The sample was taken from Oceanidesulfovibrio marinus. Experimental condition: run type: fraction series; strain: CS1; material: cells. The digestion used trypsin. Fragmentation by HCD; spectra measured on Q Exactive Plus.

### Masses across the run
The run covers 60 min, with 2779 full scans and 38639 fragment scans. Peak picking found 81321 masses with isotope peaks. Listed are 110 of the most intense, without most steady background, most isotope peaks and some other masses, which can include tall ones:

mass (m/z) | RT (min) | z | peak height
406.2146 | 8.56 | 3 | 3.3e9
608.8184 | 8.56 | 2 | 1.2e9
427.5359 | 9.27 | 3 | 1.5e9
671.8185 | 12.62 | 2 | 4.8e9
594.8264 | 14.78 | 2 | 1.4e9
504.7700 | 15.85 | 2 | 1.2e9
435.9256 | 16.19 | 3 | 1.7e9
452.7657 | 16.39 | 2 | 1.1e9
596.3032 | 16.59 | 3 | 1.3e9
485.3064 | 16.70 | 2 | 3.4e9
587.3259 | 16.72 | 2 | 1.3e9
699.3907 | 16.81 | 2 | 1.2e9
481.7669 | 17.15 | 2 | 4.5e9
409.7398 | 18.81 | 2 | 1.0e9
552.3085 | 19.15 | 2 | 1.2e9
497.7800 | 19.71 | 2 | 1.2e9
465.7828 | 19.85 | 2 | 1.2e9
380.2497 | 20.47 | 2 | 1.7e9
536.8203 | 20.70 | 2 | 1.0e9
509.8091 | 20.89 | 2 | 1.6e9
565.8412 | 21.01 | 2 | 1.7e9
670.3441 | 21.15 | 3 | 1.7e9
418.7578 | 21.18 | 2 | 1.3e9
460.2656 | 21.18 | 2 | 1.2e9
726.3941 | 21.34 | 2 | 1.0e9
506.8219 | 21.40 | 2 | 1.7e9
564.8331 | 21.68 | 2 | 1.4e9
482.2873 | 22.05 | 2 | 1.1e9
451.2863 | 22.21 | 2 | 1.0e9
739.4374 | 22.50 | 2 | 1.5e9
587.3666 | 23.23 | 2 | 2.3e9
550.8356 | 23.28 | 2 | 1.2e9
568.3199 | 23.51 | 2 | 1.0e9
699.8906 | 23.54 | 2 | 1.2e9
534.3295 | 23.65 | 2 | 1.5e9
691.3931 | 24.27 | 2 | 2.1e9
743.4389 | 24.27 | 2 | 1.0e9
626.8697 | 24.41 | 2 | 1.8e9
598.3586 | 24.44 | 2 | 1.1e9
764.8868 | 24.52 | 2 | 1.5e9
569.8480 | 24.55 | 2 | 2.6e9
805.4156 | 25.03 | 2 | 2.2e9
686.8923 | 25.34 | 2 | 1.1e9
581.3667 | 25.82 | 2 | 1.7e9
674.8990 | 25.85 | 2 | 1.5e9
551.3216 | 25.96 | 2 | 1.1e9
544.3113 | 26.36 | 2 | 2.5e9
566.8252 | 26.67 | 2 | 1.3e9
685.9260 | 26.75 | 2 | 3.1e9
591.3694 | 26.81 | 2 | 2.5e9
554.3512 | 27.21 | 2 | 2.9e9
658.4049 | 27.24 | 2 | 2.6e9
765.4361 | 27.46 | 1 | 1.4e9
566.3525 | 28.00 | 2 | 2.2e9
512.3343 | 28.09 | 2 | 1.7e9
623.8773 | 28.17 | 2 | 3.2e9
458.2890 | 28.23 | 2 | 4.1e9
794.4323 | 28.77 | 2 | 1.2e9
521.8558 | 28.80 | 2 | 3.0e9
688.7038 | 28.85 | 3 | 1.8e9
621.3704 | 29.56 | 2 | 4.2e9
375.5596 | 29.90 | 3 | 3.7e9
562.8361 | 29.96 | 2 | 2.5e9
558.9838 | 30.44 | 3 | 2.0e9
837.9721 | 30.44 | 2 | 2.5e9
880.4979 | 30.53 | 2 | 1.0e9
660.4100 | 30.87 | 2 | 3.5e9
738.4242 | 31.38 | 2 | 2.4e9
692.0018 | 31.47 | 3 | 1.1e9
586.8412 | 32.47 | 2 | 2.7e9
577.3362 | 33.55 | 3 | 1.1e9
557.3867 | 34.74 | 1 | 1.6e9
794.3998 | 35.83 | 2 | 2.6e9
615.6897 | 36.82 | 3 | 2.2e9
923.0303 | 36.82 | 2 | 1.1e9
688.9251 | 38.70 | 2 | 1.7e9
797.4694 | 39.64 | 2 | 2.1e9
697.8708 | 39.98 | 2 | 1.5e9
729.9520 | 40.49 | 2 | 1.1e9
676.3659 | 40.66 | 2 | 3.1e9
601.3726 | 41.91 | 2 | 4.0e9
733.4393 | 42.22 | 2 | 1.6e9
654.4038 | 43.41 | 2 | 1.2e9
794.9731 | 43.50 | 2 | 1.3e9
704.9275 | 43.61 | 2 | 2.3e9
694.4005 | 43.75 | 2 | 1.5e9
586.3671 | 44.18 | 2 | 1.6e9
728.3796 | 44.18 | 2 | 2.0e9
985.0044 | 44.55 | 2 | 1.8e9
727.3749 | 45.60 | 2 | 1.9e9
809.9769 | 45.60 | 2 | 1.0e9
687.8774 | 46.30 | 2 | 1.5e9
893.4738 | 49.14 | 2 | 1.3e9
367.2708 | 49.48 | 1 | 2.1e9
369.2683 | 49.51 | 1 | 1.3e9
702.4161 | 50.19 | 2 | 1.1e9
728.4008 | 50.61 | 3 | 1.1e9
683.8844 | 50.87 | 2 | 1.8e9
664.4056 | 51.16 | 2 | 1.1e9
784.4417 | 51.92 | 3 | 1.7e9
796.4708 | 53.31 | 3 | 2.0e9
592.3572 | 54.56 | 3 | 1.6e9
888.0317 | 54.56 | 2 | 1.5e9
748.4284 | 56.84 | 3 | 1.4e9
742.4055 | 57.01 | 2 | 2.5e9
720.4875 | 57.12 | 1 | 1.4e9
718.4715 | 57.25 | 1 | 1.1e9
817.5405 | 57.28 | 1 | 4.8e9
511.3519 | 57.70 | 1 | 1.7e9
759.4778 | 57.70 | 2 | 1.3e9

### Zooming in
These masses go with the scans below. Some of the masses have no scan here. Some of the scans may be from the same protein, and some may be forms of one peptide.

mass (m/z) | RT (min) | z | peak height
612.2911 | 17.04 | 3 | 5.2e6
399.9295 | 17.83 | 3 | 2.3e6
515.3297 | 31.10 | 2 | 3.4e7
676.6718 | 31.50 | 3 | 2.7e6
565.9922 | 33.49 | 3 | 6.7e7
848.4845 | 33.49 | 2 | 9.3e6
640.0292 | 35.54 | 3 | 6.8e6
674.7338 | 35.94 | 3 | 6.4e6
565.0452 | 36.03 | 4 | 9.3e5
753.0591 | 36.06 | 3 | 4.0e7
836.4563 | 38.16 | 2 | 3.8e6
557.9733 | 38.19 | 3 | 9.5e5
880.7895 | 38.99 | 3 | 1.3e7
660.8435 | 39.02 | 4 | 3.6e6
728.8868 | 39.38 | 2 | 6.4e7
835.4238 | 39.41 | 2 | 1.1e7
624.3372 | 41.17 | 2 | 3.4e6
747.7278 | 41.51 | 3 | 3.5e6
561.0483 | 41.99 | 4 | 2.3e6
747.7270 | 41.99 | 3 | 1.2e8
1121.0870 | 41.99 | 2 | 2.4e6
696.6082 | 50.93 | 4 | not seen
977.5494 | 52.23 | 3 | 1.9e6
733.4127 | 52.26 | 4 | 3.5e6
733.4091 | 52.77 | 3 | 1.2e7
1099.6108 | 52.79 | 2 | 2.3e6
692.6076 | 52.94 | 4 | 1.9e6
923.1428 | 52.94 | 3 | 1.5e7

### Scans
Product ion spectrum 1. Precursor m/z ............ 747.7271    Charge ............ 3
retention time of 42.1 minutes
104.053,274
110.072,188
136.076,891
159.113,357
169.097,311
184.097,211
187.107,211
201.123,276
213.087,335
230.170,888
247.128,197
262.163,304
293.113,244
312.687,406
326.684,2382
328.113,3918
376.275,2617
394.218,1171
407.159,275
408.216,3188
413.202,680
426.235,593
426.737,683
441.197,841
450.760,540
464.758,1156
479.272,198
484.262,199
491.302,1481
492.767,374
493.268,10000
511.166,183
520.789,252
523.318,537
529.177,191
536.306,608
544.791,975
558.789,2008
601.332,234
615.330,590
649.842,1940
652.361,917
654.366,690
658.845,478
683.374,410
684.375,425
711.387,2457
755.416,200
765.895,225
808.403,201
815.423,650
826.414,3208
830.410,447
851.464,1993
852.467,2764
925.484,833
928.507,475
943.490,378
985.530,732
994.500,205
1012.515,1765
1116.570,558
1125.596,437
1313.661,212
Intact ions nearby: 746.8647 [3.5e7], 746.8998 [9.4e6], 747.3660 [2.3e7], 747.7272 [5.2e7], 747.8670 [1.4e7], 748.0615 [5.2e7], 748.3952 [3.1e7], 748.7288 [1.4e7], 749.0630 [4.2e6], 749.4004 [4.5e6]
Ions assigned: immonium M at 104.053, immonium H at 110.072, immonium Y at 136.076, internal-SV-CO at 159.113, internal-SV-H2O at 169.097, internal-SV at 187.107, internal-LS at 201.123, whole tag at 230.170, b3^2+ at 262.163, internal-EY at 293.113, b4^2+ at 326.684, y1 at 376.275, b5^2+ at 408.216, b6^2+ at 464.758, b7-H2O^2+ at 484.262, y2 at 491.302, b7^2+ at 493.268, b3 at 523.318, b8^2+ at 558.789, b9^2+ at 615.330, b10-H2O^2+ at 649.842, b4 at 652.361, y3 at 654.366, b10^2+ at 658.845, y4 at 711.387, b12^2+ at 765.895, y5-H2O at 808.403, b5 at 815.423, y5 at 826.414, y6 at 925.484, b6 at 928.507, b7 at 985.530, y7-H2O at 994.500, y7 at 1012.515, b8 at 1116.570, y8 at 1125.596, y10 at 1313.661
Call: [+229.1629]-VGHEYLGMLSVDGYDK[+229.1629] 99%

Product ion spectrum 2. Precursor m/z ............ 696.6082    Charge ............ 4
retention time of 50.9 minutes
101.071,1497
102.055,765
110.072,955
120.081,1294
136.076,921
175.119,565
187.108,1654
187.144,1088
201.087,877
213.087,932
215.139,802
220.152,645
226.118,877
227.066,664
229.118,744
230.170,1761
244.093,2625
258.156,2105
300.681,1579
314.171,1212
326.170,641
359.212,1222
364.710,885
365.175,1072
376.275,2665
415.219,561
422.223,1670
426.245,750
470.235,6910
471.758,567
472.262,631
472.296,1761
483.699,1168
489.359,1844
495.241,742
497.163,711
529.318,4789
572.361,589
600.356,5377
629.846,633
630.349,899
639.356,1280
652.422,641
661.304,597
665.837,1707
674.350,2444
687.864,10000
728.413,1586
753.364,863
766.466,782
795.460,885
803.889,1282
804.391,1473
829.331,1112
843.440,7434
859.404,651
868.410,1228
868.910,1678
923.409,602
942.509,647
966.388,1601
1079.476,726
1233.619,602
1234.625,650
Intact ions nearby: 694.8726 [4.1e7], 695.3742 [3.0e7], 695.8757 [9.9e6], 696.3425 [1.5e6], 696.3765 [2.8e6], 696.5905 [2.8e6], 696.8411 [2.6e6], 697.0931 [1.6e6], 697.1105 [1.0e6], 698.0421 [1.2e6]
Ions assigned: immonium Q at 101.071, immonium E at 102.055, immonium Y at 136.076, whole tag at 230.170, b1 at 359.212, y1 at 376.275, y2 at 489.359, y3 at 652.422, y4 at 766.466
Call: [+229.1629]-EGPSM[+15.9949]AQGGESPTLIDAMNYLK[+229.1629] 35%; else [+229.1629]-EGPSMAQGGESPTLIDAM[+15.9949]NYLK[+229.1629] 25%

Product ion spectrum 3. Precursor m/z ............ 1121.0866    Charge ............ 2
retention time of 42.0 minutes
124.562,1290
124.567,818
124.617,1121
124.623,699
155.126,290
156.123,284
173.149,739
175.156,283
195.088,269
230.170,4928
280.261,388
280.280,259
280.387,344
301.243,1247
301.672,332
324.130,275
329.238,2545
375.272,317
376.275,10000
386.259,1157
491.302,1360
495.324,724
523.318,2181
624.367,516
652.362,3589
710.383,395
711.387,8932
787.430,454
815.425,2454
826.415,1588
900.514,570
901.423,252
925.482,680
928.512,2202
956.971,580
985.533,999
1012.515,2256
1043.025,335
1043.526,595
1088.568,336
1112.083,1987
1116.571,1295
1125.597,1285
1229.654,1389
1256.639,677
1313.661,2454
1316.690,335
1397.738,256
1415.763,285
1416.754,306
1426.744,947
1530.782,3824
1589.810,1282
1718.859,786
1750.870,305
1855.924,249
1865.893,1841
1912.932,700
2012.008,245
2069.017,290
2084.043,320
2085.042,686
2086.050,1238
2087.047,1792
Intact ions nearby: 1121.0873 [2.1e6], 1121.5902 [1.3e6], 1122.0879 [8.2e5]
Same neutral mass as scan 1, at another charge and at about the same time. Recurring here: that scan's y1, y2, y4, y5, y6, y7, y8 and y10.
Ions assigned: internal-GH at 195.088, whole tag at 230.170, a1 at 301.243, internal-GHE at 324.130, b1 at 329.238, y1 at 376.275, b2 at 386.259, y2 at 491.302, a3 at 495.324, b3 at 523.318, a4 at 624.367, b4 at 652.362, y4 at 711.387, a5 at 787.430, b5 at 815.425, y5 at 826.415, a6 at 900.514, y6 at 925.482, b6 at 928.512, y15^2+ at 956.971, b7 at 985.533, y7 at 1012.515, parent-H2O^2+ at 1112.083, b8 at 1116.571, y8 at 1125.597, b9 at 1229.654, y9 at 1256.639, y10 at 1313.661, b10 at 1316.690, b11-H2O at 1397.738, b11 at 1415.763, y11 at 1426.744, b12 at 1530.782, y12 at 1589.810, y13 at 1718.859, b14 at 1750.870, y14 at 1855.924, b15 at 1865.893, y15 at 1912.932
Call: [+229.1629]-VGHEYLGMLSVDGYDK[+229.1629] 99%

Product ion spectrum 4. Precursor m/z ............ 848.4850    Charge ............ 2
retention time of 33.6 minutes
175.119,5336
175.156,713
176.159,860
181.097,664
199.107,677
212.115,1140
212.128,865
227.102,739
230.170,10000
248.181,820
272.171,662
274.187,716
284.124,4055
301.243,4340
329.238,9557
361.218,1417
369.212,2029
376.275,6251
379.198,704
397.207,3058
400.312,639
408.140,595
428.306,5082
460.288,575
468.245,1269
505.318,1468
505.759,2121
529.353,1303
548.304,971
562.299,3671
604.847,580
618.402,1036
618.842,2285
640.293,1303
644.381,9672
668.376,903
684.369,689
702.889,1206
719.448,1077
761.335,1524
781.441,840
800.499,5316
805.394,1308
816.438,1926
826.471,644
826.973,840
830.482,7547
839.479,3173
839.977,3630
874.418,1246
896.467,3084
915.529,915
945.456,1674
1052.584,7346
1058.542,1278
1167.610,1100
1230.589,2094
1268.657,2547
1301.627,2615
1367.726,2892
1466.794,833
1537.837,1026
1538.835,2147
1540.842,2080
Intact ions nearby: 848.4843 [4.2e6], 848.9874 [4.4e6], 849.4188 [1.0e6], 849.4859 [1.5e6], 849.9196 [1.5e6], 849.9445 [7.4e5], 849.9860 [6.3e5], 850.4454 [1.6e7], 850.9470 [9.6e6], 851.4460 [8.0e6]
Ions assigned: y1 at 175.119, whole tag at 230.170, y2 at 274.187, a1 at 301.243, b1 at 329.238, y3 at 361.218, a2 at 400.312, b2 at 428.306, y4 at 460.288, b7^2+ at 505.759, b3 at 529.353, b8^2+ at 562.299, b9^2+ at 618.842, b4 at 644.381, b10^2+ at 668.376, y12^2+ at 684.369, b11-H2O^2+ at 702.889, b5 at 781.441, y7 at 800.499, parent-H2O^2+ at 839.479, parent-NH3^2+ at 839.977, b6 at 896.467, y8 at 915.529, y9 at 1052.584, y10 at 1167.610, y11 at 1268.657, y12 at 1367.726
Call: [+229.1629]-VVTDHDNLLVSVR 99%

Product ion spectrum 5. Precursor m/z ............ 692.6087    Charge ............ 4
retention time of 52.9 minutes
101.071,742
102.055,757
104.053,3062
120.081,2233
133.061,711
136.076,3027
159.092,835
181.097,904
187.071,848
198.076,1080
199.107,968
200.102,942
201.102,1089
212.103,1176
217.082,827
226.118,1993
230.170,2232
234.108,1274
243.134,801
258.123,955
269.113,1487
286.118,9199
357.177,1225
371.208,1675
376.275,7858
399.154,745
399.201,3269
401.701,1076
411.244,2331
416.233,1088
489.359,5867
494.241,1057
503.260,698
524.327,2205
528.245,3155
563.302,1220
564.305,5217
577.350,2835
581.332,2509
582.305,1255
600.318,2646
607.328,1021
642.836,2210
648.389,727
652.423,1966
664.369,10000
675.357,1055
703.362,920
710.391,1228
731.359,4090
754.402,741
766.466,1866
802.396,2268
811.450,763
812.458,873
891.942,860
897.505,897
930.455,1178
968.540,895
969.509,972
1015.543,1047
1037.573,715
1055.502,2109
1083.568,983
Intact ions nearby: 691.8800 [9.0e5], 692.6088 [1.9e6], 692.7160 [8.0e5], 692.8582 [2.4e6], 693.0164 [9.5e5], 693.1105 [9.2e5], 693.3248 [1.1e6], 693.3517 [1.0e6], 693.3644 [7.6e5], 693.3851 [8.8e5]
Ions assigned: immonium Q at 101.071, immonium E at 102.055, immonium M at 104.053, immonium Y at 136.076, whole tag at 230.170, y1 at 376.275, b2 at 416.233, y2 at 489.359, b4-H2O at 582.305, b4 at 600.318, y3 at 652.423, a5 at 703.362, b5 at 731.359, y4 at 766.466, b6 at 802.396, y5 at 897.505, b7 at 930.455, y6 at 968.540, y7 at 1083.568
Call: [+229.1629]-EGPSMAQGGESPTLIDAMNYLK[+229.1629] 99%

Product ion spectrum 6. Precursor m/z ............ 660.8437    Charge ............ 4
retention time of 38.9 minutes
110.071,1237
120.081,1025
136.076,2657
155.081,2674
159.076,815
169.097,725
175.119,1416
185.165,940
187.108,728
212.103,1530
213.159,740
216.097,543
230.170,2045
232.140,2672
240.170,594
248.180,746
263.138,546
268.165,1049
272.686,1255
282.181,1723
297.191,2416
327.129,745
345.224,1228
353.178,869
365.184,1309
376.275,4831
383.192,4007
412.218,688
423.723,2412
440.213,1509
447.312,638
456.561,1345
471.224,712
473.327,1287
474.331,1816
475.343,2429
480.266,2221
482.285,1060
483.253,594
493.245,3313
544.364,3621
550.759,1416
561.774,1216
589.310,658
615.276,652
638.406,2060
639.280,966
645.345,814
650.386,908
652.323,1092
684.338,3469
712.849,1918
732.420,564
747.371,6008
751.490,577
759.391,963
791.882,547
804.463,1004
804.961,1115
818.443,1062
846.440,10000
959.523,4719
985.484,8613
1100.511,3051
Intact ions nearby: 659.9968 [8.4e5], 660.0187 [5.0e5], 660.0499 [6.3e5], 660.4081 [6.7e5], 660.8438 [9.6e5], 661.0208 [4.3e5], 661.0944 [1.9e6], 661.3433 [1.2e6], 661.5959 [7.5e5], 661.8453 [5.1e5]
Ions assigned: immonium H at 110.071, immonium Y at 136.076, internal-GP at 155.081, internal-TG at 159.076, internal-VS-H2O at 169.097, y1 at 175.119, internal-VL-CO at 185.165, internal-VS at 187.108, internal-GPG at 212.103, internal-VL at 213.159, internal-SAG at 216.097, whole tag at 230.170, y2 at 232.140, internal-PGI at 268.165, y3 at 345.224, internal-PGID at 383.192, y12^3+ at 456.561, y4 at 482.285, y8^2+ at 493.245, y9^2+ at 550.759, y5 at 645.345, y12^2+ at 684.338, y13^2+ at 712.849, b5 at 747.371, y6 at 759.391, y15^2+ at 791.882, a6 at 818.443, b6 at 846.440, b7 at 959.523, y8 at 985.484, y9 at 1100.511
Call: [+229.1629]-TEETGVLVSAGPGIDPENYHIGR 99%

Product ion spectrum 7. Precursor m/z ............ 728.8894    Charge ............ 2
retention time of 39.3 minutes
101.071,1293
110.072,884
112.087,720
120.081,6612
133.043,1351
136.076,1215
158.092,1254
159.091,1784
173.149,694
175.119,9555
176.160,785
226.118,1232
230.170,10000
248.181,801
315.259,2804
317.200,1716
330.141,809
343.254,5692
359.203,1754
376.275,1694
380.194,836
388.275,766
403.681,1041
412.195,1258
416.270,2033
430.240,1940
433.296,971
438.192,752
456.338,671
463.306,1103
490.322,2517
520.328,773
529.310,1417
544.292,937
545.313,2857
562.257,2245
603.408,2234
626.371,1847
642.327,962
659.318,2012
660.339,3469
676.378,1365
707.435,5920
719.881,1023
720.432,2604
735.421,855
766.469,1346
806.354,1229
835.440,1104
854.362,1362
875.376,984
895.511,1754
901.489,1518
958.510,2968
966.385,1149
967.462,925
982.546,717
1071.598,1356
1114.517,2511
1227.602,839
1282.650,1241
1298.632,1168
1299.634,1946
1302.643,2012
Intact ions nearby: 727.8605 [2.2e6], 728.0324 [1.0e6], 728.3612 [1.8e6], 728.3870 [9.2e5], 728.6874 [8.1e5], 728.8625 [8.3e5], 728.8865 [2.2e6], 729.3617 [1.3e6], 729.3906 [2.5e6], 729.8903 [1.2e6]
Ions assigned: immonium Q at 101.071, immonium R-NH3 at 112.087, immonium F at 120.081, immonium Y at 136.076, y1-NH3 at 158.092, y1 at 175.119, whole tag at 230.170, a1 at 315.259, y3-NH3 at 330.141, b1 at 343.254, b2 at 490.322, y5 at 562.257, b3 at 603.408, parent-H2O^2+ at 719.881, b4 at 766.469, y7 at 854.362, b5 at 895.511, b6 at 982.546, y9 at 1114.517, b9 at 1282.650
Call: [+229.1629]-LFLYESQGDR 99%

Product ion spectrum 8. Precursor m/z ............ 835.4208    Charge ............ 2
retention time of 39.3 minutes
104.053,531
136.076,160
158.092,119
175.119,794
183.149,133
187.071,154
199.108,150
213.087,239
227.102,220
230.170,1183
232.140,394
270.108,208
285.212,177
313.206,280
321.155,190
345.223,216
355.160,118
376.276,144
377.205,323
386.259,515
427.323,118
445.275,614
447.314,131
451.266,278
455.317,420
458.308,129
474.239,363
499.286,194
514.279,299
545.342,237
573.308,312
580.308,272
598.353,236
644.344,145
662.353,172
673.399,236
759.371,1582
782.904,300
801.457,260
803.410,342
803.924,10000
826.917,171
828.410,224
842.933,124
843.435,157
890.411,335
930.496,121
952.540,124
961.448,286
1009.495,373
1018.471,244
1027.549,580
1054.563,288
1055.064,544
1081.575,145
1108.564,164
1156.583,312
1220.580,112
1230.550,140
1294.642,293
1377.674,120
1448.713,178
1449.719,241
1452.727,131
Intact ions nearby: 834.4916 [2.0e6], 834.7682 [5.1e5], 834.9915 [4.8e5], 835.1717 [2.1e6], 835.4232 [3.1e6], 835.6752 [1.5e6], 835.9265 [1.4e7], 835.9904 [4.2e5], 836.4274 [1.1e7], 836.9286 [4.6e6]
Ions assigned: -
Call: no confident match

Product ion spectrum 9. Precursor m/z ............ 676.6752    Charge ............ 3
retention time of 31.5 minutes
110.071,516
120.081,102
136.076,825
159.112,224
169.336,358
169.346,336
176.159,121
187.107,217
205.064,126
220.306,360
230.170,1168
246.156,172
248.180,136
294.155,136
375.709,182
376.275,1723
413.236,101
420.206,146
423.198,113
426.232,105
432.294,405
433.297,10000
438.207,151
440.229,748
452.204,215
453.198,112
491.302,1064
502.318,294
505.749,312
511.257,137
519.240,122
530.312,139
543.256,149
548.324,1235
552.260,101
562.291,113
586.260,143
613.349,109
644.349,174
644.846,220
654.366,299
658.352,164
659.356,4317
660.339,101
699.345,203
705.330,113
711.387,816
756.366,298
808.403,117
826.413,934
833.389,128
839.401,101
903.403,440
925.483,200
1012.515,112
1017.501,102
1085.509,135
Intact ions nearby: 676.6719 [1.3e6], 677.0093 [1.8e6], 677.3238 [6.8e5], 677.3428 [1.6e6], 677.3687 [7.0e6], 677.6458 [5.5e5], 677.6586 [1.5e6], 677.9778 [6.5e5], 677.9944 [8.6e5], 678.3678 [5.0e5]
Relative to scan 3, the neutral mass is about 213.15 Da lighter. Recurring here: scan 3's y1, y2, y4, y5, y6 and y7. Moved by the same mass: scan 3's b8 to 903.403.
Ions assigned: immonium H at 110.071, immonium Y at 136.076, whole tag at 230.170, y2^2+ at 246.156, b3 at 294.155, y1 at 376.275, b4 at 423.198, b8^2+ at 452.204, y2 at 491.302, b10-H2O^2+ at 543.256, b10^2+ at 552.260, b5 at 586.260, y3 at 654.366, b6 at 699.345, y4 at 711.387, b7 at 756.366, y5-H2O at 808.403, y5 at 826.413, b8-CH4SO at 839.401, b8 at 903.403, y6 at 925.483, y7 at 1012.515, b10-H2O at 1085.509
Call: VGHEYLGM[+15.9949]LSVDGYDK[+229.1629] 90%

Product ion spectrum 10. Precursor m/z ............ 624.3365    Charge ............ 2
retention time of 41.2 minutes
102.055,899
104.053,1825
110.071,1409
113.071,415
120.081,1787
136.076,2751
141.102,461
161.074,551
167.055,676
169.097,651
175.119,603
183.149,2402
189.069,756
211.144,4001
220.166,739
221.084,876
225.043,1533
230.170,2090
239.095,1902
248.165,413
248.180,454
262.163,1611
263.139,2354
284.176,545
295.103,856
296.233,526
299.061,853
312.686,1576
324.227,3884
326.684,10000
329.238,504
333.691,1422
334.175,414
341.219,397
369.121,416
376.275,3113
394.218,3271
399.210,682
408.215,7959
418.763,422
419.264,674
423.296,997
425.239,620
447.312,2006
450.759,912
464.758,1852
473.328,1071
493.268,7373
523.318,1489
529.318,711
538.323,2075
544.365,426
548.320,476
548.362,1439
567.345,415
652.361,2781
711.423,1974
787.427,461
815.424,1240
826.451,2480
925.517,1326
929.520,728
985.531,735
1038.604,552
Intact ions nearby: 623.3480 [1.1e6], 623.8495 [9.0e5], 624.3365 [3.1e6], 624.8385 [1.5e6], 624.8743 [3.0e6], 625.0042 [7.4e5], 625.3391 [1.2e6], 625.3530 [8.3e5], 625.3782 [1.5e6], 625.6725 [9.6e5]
Relative to scan 3, this peptide measures about 993.50 Da lighter. The peaks in common include that scan's b1, b3, b4, b5 and b7. Moved by the same mass: that scan's y9 to 263.139 (y2 here).
Ions assigned: immonium E at 102.055, immonium M at 104.053, immonium H at 110.071, immonium Y at 136.076, internal-GM-CO at 161.074, internal-GM at 189.069, whole tag at 230.170, y2 at 263.139, b4^2+ at 326.684, b1 at 329.238, internal-YLG at 334.175, b5-H2O^2+ at 399.210, b5^2+ at 408.215, b6^2+ at 464.758, b7^2+ at 493.268, b3 at 523.318, b4 at 652.361, a5 at 787.427, b5 at 815.424, b7 at 985.531
Call: [+229.1629]-VGHEYLGML 95%

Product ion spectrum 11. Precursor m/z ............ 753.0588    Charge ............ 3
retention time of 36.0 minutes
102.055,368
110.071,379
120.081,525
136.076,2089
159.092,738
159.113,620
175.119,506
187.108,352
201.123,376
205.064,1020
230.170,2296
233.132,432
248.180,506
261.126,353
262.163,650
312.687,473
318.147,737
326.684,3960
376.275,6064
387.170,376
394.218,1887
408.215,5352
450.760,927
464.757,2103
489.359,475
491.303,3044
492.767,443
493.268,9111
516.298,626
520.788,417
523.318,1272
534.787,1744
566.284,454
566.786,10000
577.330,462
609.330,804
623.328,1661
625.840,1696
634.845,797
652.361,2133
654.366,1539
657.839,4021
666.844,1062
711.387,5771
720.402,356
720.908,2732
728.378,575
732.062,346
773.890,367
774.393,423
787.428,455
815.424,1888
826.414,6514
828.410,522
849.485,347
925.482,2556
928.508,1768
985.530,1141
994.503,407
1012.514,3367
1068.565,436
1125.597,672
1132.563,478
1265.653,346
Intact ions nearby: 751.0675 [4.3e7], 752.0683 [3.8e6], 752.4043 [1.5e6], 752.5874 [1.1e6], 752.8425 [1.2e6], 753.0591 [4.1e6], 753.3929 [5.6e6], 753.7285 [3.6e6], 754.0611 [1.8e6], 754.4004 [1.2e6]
Against scan 9, this peptide measures about 229.15 Da heavier. Shared peaks include that scan's y1, y2, y3, y4, y5, y6 and y7. Shifted by that mass: that scan's b3 to 523.318, b4 to 652.361, b5 to 815.424, b6 to 928.508, b7 to 985.530.
Ions assigned: immonium E at 102.055, immonium H at 110.071, immonium Y at 136.076, internal-SV-CO at 159.113, internal-SV at 187.108, internal-LS at 201.123, internal-GM[+15.9949] at 205.064, whole tag at 230.170, internal-M[+15.9949]L-CO at 233.132, internal-M[+15.9949]L at 261.126, b3^2+ at 262.163, internal-LGM[+15.9949] at 318.147, b4^2+ at 326.684, y1 at 376.275, b5^2+ at 408.215, b6^2+ at 464.757, y2 at 491.303, b7^2+ at 493.268, b3 at 523.318, b8^2+ at 566.786, b9^2+ at 623.328, b4 at 652.361, y3 at 654.366, b10-H2O^2+ at 657.839, b10^2+ at 666.844, y4 at 711.387, b12^2+ at 773.890, b12^2+ 13C at 774.393, a5 at 787.428, b5 at 815.424, y5 at 826.414, y6 at 925.482, b6 at 928.508, b7 at 985.530, y7-H2O at 994.503, y7 at 1012.514, b8-CH4SO at 1068.565, y8 at 1125.597, b8 at 1132.563, y10-CH4SO at 1265.653
Call: [+229.1629]-VGHEYLGM[+15.9949]LSVDGYDK[+229.1629] 99%

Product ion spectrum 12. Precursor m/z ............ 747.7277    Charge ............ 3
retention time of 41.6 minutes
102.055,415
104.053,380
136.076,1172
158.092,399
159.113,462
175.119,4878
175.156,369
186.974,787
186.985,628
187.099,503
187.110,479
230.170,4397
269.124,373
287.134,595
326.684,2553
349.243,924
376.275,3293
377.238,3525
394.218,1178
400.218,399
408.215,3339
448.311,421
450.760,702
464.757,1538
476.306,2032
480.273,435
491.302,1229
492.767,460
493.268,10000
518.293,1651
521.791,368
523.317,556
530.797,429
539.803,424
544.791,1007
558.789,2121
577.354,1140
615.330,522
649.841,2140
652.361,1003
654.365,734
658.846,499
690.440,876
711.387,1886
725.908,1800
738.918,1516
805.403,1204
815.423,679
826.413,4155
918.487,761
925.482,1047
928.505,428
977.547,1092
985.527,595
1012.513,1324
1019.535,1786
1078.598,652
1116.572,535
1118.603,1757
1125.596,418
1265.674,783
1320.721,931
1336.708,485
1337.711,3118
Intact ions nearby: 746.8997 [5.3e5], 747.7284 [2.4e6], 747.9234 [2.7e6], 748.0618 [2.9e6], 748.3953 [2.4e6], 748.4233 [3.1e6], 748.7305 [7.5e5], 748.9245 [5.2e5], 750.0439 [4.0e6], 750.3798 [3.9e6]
Same precursor as scan 1. Shared peaks include scan 1's y1, y2, y3, y4, y5, y6, y7 and y8.
Ions assigned: immonium E at 102.055, immonium M at 104.053, immonium Y at 136.076, whole tag at 230.170, b4^2+ at 326.684, y1 at 376.275, b5^2+ at 408.215, b6^2+ at 464.757, y2 at 491.302, b7^2+ at 493.268, b3 at 523.317, b8^2+ at 558.789, b9^2+ at 615.330, b10-H2O^2+ at 649.841, b4 at 652.361, y3 at 654.365, b10^2+ at 658.846, y4 at 711.387, b5 at 815.423, y5 at 826.413, y6 at 925.482, b6 at 928.505, b7 at 985.527, y7 at 1012.513, b8 at 1116.572, y8 at 1125.596
Call: [+229.1629]-VGHEYLGMLSVDGYDK[+229.1629] 99%
Probably mixed in: [+229.1629]-FVTLGTETLER, 2+, precursor 747.92. Ions: y1 at 175.119, b2 at 476.306, y4 at 518.293, b3 at 577.354, b4 at 690.440, y7 at 805.403, y8 at 918.487, b7 at 977.547, y9 at 1019.535, b8 at 1078.598, y10 at 1118.603, b10 at 1320.721

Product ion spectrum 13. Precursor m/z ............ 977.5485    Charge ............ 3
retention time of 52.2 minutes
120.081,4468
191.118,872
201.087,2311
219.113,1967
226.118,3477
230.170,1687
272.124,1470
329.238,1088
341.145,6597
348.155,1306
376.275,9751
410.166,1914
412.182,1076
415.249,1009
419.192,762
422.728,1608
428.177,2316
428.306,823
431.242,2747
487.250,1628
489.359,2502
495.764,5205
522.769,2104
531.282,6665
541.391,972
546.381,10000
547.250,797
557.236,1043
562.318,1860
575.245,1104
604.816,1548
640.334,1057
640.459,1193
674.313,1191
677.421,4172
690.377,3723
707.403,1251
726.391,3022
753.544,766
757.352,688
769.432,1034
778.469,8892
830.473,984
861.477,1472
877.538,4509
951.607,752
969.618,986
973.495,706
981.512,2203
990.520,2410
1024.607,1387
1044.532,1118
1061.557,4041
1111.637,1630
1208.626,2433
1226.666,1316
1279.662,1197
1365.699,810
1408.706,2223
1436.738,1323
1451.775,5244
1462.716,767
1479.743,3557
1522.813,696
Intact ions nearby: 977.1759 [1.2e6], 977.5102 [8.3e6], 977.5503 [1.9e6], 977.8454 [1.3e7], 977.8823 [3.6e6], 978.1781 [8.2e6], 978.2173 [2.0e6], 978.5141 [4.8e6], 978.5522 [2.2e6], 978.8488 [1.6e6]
Ions assigned: immonium F at 120.081, whole tag at 230.170, b1 at 329.238, b2 at 428.306, b3 at 541.391, b4 at 640.459, b5 at 753.544, y11^2+ at 769.432, b7-H2O at 951.607, b7 at 969.618, y15^2+ at 981.512
Call: [+229.1629]-VVLVLSEPPDDFEGGEIK[+229.1629]PIYR 90%

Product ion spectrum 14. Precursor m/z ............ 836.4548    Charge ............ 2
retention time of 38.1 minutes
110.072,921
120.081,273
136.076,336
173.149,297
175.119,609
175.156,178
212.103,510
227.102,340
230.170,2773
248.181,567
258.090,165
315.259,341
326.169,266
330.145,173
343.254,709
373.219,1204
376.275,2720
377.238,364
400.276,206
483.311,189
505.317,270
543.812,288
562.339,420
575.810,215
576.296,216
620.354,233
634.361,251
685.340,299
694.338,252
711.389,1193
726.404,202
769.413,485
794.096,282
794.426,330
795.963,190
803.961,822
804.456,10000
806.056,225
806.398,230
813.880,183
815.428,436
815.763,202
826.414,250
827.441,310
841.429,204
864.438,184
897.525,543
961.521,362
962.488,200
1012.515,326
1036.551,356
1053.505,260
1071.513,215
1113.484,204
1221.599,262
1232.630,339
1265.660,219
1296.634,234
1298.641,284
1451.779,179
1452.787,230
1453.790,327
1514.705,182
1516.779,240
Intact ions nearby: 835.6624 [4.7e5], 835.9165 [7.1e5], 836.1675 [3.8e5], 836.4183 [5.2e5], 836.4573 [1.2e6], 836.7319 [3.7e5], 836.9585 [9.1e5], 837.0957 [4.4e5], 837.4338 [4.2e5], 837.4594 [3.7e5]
Relative to scan 9, the neutral mass is about 356.11 Da lighter. Shared peaks include scan 9's y1, y4, y5 and y7.
Ions assigned: immonium Y at 136.076, whole tag at 230.170, a1 at 315.259, b1 at 343.254, y1 at 376.275, b2 at 400.276, b3-CH4SO at 483.311, y4 at 711.389, parent-CH4SO^2+ at 804.456, y5 at 826.414, b7-CH4SO at 897.525, b7 at 961.521, y7 at 1012.515, b10-CH4SO at 1232.630, y10-CH4SO at 1265.660, b10 at 1296.634
Call: [+229.1629]-LGM[+15.9949]LSVDGYDK[+229.1629] 99%

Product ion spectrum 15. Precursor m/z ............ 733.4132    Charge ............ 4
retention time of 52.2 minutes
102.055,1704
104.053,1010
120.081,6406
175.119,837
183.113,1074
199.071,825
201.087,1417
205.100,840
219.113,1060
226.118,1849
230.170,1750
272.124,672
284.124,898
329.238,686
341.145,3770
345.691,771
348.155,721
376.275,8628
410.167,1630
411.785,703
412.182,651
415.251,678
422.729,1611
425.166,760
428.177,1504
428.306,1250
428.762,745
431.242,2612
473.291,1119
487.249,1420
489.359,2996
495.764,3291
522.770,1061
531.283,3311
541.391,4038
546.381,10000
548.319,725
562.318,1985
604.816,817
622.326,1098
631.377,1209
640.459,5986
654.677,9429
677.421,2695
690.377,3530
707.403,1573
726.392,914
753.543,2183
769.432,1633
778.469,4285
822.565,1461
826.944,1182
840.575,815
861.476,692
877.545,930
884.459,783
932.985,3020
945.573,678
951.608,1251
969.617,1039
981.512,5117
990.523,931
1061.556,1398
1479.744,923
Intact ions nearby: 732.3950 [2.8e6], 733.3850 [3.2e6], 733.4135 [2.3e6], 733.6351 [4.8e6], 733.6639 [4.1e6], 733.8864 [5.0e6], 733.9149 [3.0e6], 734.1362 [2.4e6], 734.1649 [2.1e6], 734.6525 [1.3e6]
Same neutral mass as scan 13, at another charge and at about the same time. Recurring here: that scan's b1, b2, b3, b4, b5, b7, y11^2+ and y15^2+.
Ions assigned: immonium E at 102.055, immonium F at 120.081, y1 at 175.119, whole tag at 230.170, b1 at 329.238, internal-PPDD at 425.166, b2 at 428.306, b3 at 541.391, y4 at 548.319, y14^3+ at 622.326, y9^2+ at 631.377, b4 at 640.459, y15^3+ at 654.677, b5 at 753.543, y11^2+ at 769.432, b6-H2O at 822.565, y12^2+ at 826.944, b6 at 840.575, y13^2+ at 884.459, y14^2+ at 932.985, b7-H2O at 951.608, b7 at 969.617, y15^2+ at 981.512
Call: [+229.1629]-VVLVLSEPPDDFEGGEIK[+229.1629]PIYR 99%

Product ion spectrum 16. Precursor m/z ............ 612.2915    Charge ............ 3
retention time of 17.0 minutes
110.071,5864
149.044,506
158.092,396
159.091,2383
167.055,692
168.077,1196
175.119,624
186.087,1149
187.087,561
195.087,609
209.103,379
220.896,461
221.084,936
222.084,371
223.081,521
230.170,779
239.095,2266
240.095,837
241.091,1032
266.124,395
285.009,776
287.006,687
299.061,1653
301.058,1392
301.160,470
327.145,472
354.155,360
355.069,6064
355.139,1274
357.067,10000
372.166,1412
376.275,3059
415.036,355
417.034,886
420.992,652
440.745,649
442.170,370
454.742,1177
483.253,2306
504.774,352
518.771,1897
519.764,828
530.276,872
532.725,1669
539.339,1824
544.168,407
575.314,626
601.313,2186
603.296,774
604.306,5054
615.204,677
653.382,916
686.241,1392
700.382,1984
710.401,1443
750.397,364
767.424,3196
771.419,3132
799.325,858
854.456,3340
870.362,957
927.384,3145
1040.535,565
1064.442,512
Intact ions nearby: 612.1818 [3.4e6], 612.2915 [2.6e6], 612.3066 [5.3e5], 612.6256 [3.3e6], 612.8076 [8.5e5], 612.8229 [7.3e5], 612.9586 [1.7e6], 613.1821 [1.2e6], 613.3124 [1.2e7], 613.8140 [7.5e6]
Ions assigned: -
Call: unassigned

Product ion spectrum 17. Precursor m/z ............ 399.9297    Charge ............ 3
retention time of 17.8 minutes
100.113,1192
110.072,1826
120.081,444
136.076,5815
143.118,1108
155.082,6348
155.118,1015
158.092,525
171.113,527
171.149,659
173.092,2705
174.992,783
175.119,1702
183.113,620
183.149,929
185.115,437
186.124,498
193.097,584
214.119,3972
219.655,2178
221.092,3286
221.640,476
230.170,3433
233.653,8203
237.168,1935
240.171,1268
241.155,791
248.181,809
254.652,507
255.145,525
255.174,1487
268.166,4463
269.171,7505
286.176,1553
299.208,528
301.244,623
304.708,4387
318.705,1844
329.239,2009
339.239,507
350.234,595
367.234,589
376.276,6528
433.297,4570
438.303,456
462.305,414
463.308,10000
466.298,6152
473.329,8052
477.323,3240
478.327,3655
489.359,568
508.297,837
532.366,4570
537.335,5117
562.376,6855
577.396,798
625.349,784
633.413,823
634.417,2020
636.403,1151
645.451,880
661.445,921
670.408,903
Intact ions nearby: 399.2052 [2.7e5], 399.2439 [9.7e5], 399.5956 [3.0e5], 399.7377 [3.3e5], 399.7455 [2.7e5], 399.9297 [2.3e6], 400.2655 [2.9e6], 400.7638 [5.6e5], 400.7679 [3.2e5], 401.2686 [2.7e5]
Ions assigned: immonium H at 110.072, whole tag at 230.170, b2^2+ at 233.653, internal-VVS-H2O at 268.166, b3^2+ at 269.171, internal-VVS at 286.176, a1 at 301.244, b4^2+ at 318.705, b1 at 329.239, y1 at 376.276, a2 at 438.303, y2 at 463.308, b2 at 466.298, b3 at 537.335, y3 at 562.376, b4 at 636.403, y4 at 661.445
Call: [+229.1629]-VHAVVSK[+229.1629] 99%

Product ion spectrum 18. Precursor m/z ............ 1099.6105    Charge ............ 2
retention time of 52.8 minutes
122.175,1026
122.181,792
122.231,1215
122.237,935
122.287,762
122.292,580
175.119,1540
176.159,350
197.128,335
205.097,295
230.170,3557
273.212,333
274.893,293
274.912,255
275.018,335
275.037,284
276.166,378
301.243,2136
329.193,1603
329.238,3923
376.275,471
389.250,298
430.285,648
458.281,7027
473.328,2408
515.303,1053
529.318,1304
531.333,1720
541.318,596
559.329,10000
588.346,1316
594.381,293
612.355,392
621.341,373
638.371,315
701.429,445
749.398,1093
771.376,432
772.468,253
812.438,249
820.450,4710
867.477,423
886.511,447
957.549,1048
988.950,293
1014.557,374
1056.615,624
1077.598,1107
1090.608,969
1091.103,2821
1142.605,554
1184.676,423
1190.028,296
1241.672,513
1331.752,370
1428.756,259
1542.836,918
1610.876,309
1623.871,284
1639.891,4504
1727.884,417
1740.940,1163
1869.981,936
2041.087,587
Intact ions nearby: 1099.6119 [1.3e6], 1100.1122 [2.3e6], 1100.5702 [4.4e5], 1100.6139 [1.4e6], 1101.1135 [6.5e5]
Ions assigned: y1 at 175.119, whole tag at 230.170, y2 at 276.166, a1 at 301.243, b1 at 329.238, y3 at 389.250, a2 at 430.285, b2 at 458.281, b3-H2O at 541.318, b3 at 559.329, y6 at 588.346, b4-H2O at 638.371, y7 at 701.429, y8 at 772.468, y16^2+ at 820.450, b6 at 867.477, y9 at 886.511, y10 at 957.549, y11 at 1056.615, parent-H2O^2+ at 1090.608, parent-NH3^2+ at 1091.103, b8 at 1142.605, y12 at 1184.676, b9 at 1241.672, y13 at 1331.752, y14-NH3 at 1428.756, y15 at 1542.836, b13 at 1610.876, y16 at 1639.891, y17 at 1740.940, y18 at 1869.981
Call: [+229.1629]-VETPPNFQVANAIGAALTR 99%

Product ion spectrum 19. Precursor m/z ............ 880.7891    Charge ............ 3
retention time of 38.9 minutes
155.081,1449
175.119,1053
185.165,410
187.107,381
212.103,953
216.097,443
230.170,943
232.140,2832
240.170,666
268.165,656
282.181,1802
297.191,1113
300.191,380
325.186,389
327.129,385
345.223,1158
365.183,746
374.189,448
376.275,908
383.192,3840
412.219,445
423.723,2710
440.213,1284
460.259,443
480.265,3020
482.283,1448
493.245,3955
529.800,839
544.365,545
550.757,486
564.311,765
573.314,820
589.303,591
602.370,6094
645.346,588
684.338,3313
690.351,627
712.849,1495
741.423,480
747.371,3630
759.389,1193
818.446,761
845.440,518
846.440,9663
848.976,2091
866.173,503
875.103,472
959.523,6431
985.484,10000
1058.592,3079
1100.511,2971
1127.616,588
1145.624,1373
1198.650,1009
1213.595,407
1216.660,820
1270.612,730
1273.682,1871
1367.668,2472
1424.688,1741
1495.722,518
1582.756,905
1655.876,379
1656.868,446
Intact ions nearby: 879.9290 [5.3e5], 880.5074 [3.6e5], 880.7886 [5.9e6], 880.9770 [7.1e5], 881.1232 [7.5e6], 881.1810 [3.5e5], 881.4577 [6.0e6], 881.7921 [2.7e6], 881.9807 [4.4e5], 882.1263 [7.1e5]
Same neutral mass as scan 6, in a different charge state and at about the same time. Shared peaks include scan 6's y5, y6, y8, y8^2+, y9, y9^2+, y12^2+ and y13^2+.
Ions assigned: internal-GP at 155.081, y1 at 175.119, internal-VS at 187.107, internal-GPG at 212.103, internal-SAG at 216.097, whole tag at 230.170, y2 at 232.140, internal-PGI at 268.165, internal-LVS-H2O at 282.181, internal-LVS at 300.191, internal-GPGI at 325.186, y3 at 345.223, internal-PGID at 383.192, b2 at 460.259, y4 at 482.283, y8^2+ at 493.245, y9^2+ at 550.757, b3 at 589.303, y5 at 645.346, y12^2+ at 684.338, b4 at 690.351, y13^2+ at 712.849, b5 at 747.371, y6 at 759.389, a6 at 818.446, b6 at 846.440, parent-NH3^3+ at 875.103, b7 at 959.523, y8 at 985.484, b8 at 1058.592, y9 at 1100.511, b9-H2O at 1127.616, b9 at 1145.624, b10-H2O at 1198.650, y10 at 1213.595, b10 at 1216.660, y11 at 1270.612, b11 at 1273.682, y12 at 1367.668, y13 at 1424.688, y14 at 1495.722, y15 at 1582.756, b15 at 1655.876, b15 13C at 1656.868
Call: [+229.1629]-TEETGVLVSAGPGIDPENYHIGR 99%

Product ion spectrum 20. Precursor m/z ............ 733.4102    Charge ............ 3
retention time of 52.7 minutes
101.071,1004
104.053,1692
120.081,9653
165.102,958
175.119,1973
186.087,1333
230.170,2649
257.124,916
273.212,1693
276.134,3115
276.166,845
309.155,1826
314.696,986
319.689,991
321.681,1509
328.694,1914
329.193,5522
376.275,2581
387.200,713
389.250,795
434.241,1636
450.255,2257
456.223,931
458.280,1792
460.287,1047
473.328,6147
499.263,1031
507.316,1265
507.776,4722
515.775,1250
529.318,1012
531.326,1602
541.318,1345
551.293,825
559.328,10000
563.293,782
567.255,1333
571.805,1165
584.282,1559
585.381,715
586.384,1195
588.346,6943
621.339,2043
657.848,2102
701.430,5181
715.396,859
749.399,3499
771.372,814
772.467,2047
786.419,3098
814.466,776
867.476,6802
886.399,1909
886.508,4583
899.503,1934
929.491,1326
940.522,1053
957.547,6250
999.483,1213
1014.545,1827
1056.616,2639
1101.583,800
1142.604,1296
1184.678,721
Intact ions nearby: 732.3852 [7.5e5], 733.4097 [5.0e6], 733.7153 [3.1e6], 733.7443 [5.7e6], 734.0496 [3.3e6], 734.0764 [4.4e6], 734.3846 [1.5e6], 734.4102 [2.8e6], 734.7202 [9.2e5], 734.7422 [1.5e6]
Same neutral mass as scan 18, at another charge and at about the same time. Shared peaks include scan 18's y3, y6, y7, y8, y9, y10, y11 and y12.
Ions assigned: immonium Q at 101.071, immonium F at 120.081, y1 at 175.119, internal-AN at 186.087, whole tag at 230.170, internal-ANA at 257.124, internal-FQ at 276.134, y2 at 276.166, internal-PPN at 309.155, y3 at 389.250, internal-PPNF at 456.223, b2 at 458.280, y4 at 460.287, y5 at 531.326, b3-H2O at 541.318, b3 at 559.328, internal-PPNFQ at 584.282, y6 at 588.346, y7 at 701.430, y8 at 772.467, b6 at 867.476, y9 at 886.508, y10-NH3 at 940.522, y10 at 957.547, b7 at 1014.545, y11 at 1056.616, b8 at 1142.604, y12 at 1184.678
Call: [+229.1629]-VETPPNFQVANAIGAALTR 99%

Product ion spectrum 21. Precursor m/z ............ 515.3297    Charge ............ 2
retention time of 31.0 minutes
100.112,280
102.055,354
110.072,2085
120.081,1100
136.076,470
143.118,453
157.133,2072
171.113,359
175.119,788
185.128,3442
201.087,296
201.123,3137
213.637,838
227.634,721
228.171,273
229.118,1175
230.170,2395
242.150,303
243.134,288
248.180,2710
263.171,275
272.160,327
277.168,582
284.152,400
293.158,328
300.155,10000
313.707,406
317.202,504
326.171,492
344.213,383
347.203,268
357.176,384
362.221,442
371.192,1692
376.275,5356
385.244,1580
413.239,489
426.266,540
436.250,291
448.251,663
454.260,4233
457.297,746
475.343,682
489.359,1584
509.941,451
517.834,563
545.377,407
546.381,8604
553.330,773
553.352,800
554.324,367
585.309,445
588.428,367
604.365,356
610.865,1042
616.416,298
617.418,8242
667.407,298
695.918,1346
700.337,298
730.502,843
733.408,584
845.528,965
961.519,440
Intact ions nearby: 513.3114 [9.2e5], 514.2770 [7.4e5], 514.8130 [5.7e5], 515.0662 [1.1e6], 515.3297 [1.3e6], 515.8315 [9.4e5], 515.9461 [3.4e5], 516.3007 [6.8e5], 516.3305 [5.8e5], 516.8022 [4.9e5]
Ions assigned: a1 at 102.055, whole tag at 230.170, b3 at 371.192, y1 at 376.275, y2 at 489.359, y3 at 546.381
Call: [+42.0106]-SQILGLK[+229.1629] 90%
Probably mixed in: [+229.1629]-NIFELDHTATR, 3+, precursor 515.95. Ions: y1 at 175.119, y3 at 347.203, y4 at 448.251, b2 at 457.297, y5 at 585.309, b3 at 604.365, y6 at 700.337, b4 at 733.408, b6 at 961.519

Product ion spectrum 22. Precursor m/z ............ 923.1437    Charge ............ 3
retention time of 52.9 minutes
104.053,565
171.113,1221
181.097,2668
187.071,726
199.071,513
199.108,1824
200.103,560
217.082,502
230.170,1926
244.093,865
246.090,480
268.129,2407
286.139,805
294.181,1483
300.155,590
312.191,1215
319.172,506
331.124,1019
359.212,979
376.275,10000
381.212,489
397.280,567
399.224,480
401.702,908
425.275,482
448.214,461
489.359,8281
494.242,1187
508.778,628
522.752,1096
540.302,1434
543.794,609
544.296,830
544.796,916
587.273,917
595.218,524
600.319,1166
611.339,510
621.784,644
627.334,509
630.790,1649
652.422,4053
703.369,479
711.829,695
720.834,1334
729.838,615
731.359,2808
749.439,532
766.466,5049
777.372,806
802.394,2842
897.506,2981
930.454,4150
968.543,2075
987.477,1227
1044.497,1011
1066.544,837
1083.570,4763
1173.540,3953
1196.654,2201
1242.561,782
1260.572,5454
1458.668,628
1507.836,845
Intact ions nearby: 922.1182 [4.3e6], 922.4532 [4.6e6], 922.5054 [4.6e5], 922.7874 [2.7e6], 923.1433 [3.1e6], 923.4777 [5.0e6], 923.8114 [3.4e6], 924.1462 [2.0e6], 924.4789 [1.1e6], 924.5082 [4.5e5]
The same neutral mass as scan 5, at another charge and at about the same time. Shared peaks include that scan's b7, y1, y2, y3, y4, y5, y6 and y7.
Ions assigned: immonium M at 104.053, internal-PT-CO at 171.113, internal-PT-H2O at 181.097, internal-GE at 187.071, internal-ES-H2O at 199.071, internal-PT at 199.108, internal-AQ at 200.103, internal-ES at 217.082, whole tag at 230.170, internal-GGE at 244.093, internal-MN at 246.090, internal-SPT-H2O at 268.129, internal-SPT at 286.139, internal-PTL-H2O at 294.181, internal-IDA at 300.155, internal-PTL at 312.191, internal-GGES at 331.124, b1 at 359.212, y1 at 376.275, internal-SPTL at 399.224, internal-PTLI at 425.275, y2 at 489.359, internal-PTLID at 540.302, b4 at 600.319, internal-PTLIDA at 611.339, y3 at 652.422, b5 at 731.359, y4-NH3 at 749.439, y4 at 766.466, b6 at 802.394, y5 at 897.506, b7 at 930.454, y6 at 968.543, b8 at 987.477, b9 at 1044.497, y7-NH3 at 1066.544, y7 at 1083.570, b10 at 1173.540, y8 at 1196.654, b11-H2O at 1242.561, b11 at 1260.572, b13 at 1458.668, y11 at 1507.836
Call: [+229.1629]-EGPSMAQGGESPTLIDAMNYLK[+229.1629] 99%

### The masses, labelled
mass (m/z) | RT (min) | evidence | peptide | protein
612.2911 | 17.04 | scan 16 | unassigned | -
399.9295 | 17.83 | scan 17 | [+229.1629]-VHAVVSK[+229.1629] | Hydantoinase/oxoprolinase family protein (A0A6P1ZMB1)
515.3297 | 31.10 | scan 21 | [+42.0106]-SQILGLK[+229.1629] | PSP1 C-terminal domain-containing protein (A0A6P1ZKU7)
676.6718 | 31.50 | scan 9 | VGHEYLGM[+15.9949]LSVDGYDK[+229.1629] | Sulfurtransferase TusA family protein (A0A6P1ZDI1)
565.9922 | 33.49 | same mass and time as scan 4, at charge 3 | [+229.1629]-VVTDHDNLLVSVR | Hydantoinase/oxoprolinase family protein (A0A6P1ZMB1)
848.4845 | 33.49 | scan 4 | [+229.1629]-VVTDHDNLLVSVR | Hydantoinase/oxoprolinase family protein (A0A6P1ZMB1)
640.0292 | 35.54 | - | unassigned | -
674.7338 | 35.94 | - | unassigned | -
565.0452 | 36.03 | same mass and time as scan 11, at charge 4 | [+229.1629]-VGHEYLGM[+15.9949]LSVDGYDK[+229.1629] | Sulfurtransferase TusA family protein (A0A6P1ZDI1)
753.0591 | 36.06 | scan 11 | [+229.1629]-VGHEYLGM[+15.9949]LSVDGYDK[+229.1629] | Sulfurtransferase TusA family protein (A0A6P1ZDI1)
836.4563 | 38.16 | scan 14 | [+229.1629]-LGM[+15.9949]LSVDGYDK[+229.1629] | Sulfurtransferase TusA family protein (A0A6P1ZDI1)
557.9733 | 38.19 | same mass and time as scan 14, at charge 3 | [+229.1629]-LGM[+15.9949]LSVDGYDK[+229.1629] | Sulfurtransferase TusA family protein (A0A6P1ZDI1)
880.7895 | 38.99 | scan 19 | [+229.1629]-TEETGVLVSAGPGIDPENYHIGR | Hydantoinase/oxoprolinase family protein (A0A6P1ZMB1)
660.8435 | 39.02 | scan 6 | [+229.1629]-TEETGVLVSAGPGIDPENYHIGR | Hydantoinase/oxoprolinase family protein (A0A6P1ZMB1)
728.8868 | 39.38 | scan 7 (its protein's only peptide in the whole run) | [+229.1629]-LFLYESQGDR | MBL fold metallo-hydrolase (A0A6P1ZEC7) (rests on one peptide)
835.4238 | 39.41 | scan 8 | unassigned | -
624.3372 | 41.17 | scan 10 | [+229.1629]-VGHEYLGML | Sulfurtransferase TusA family protein (A0A6P1ZDI1)
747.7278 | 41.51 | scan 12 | [+229.1629]-VGHEYLGMLSVDGYDK[+229.1629] | Sulfurtransferase TusA family protein (A0A6P1ZDI1)
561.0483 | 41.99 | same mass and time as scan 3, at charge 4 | [+229.1629]-VGHEYLGMLSVDGYDK[+229.1629] | Sulfurtransferase TusA family protein (A0A6P1ZDI1)
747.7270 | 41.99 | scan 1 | [+229.1629]-VGHEYLGMLSVDGYDK[+229.1629] | Sulfurtransferase TusA family protein (A0A6P1ZDI1)
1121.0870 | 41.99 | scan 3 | [+229.1629]-VGHEYLGMLSVDGYDK[+229.1629] | Sulfurtransferase TusA family protein (A0A6P1ZDI1)
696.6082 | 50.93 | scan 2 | [+229.1629]-EGPSM[+15.9949]AQGGESPTLIDAMNYLK[+229.1629] (only a guess) | Hydantoinase/oxoprolinase family protein (A0A6P1ZMB1), if the peptide is right
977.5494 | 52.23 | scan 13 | [+229.1629]-VVLVLSEPPDDFEGGEIK[+229.1629]PIYR | PSP1 C-terminal domain-containing protein (A0A6P1ZKU7)
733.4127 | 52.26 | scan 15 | [+229.1629]-VVLVLSEPPDDFEGGEIK[+229.1629]PIYR | PSP1 C-terminal domain-containing protein (A0A6P1ZKU7)
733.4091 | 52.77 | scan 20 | [+229.1629]-VETPPNFQVANAIGAALTR | Hydantoinase/oxoprolinase family protein (A0A6P1ZMB1)
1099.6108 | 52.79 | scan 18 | [+229.1629]-VETPPNFQVANAIGAALTR | Hydantoinase/oxoprolinase family protein (A0A6P1ZMB1)
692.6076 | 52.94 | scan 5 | [+229.1629]-EGPSMAQGGESPTLIDAMNYLK[+229.1629] | Hydantoinase/oxoprolinase family protein (A0A6P1ZMB1)
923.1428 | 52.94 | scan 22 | [+229.1629]-EGPSMAQGGESPTLIDAMNYLK[+229.1629] | Hydantoinase/oxoprolinase family protein (A0A6P1ZMB1)

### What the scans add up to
- Scans 1, 3, 9, 10, 11, 12 and 14: 3 peptides of Sulfurtransferase TusA family protein (DQK91_16360, A0A6P1ZDI1). These scans cover residues 62-77 of its 84 residues.
- Scans 4, 5, 6, 17, 18, 19, 20 and 22: 5 peptides of Hydantoinase/oxoprolinase family protein (DQK91_07340, A0A6P1ZMB1). These scans cover residues 28-40, 74-96, 134-140, 323-344 and 439-457 of its 553 residues. Scan 2 may belong here too.
- Scans 13, 15 and 21: 2 peptides of PSP1 C-terminal domain-containing protein (DQK91_08150, A0A6P1ZKU7). These scans cover residues 2-8 and 44-65 of its 548 residues.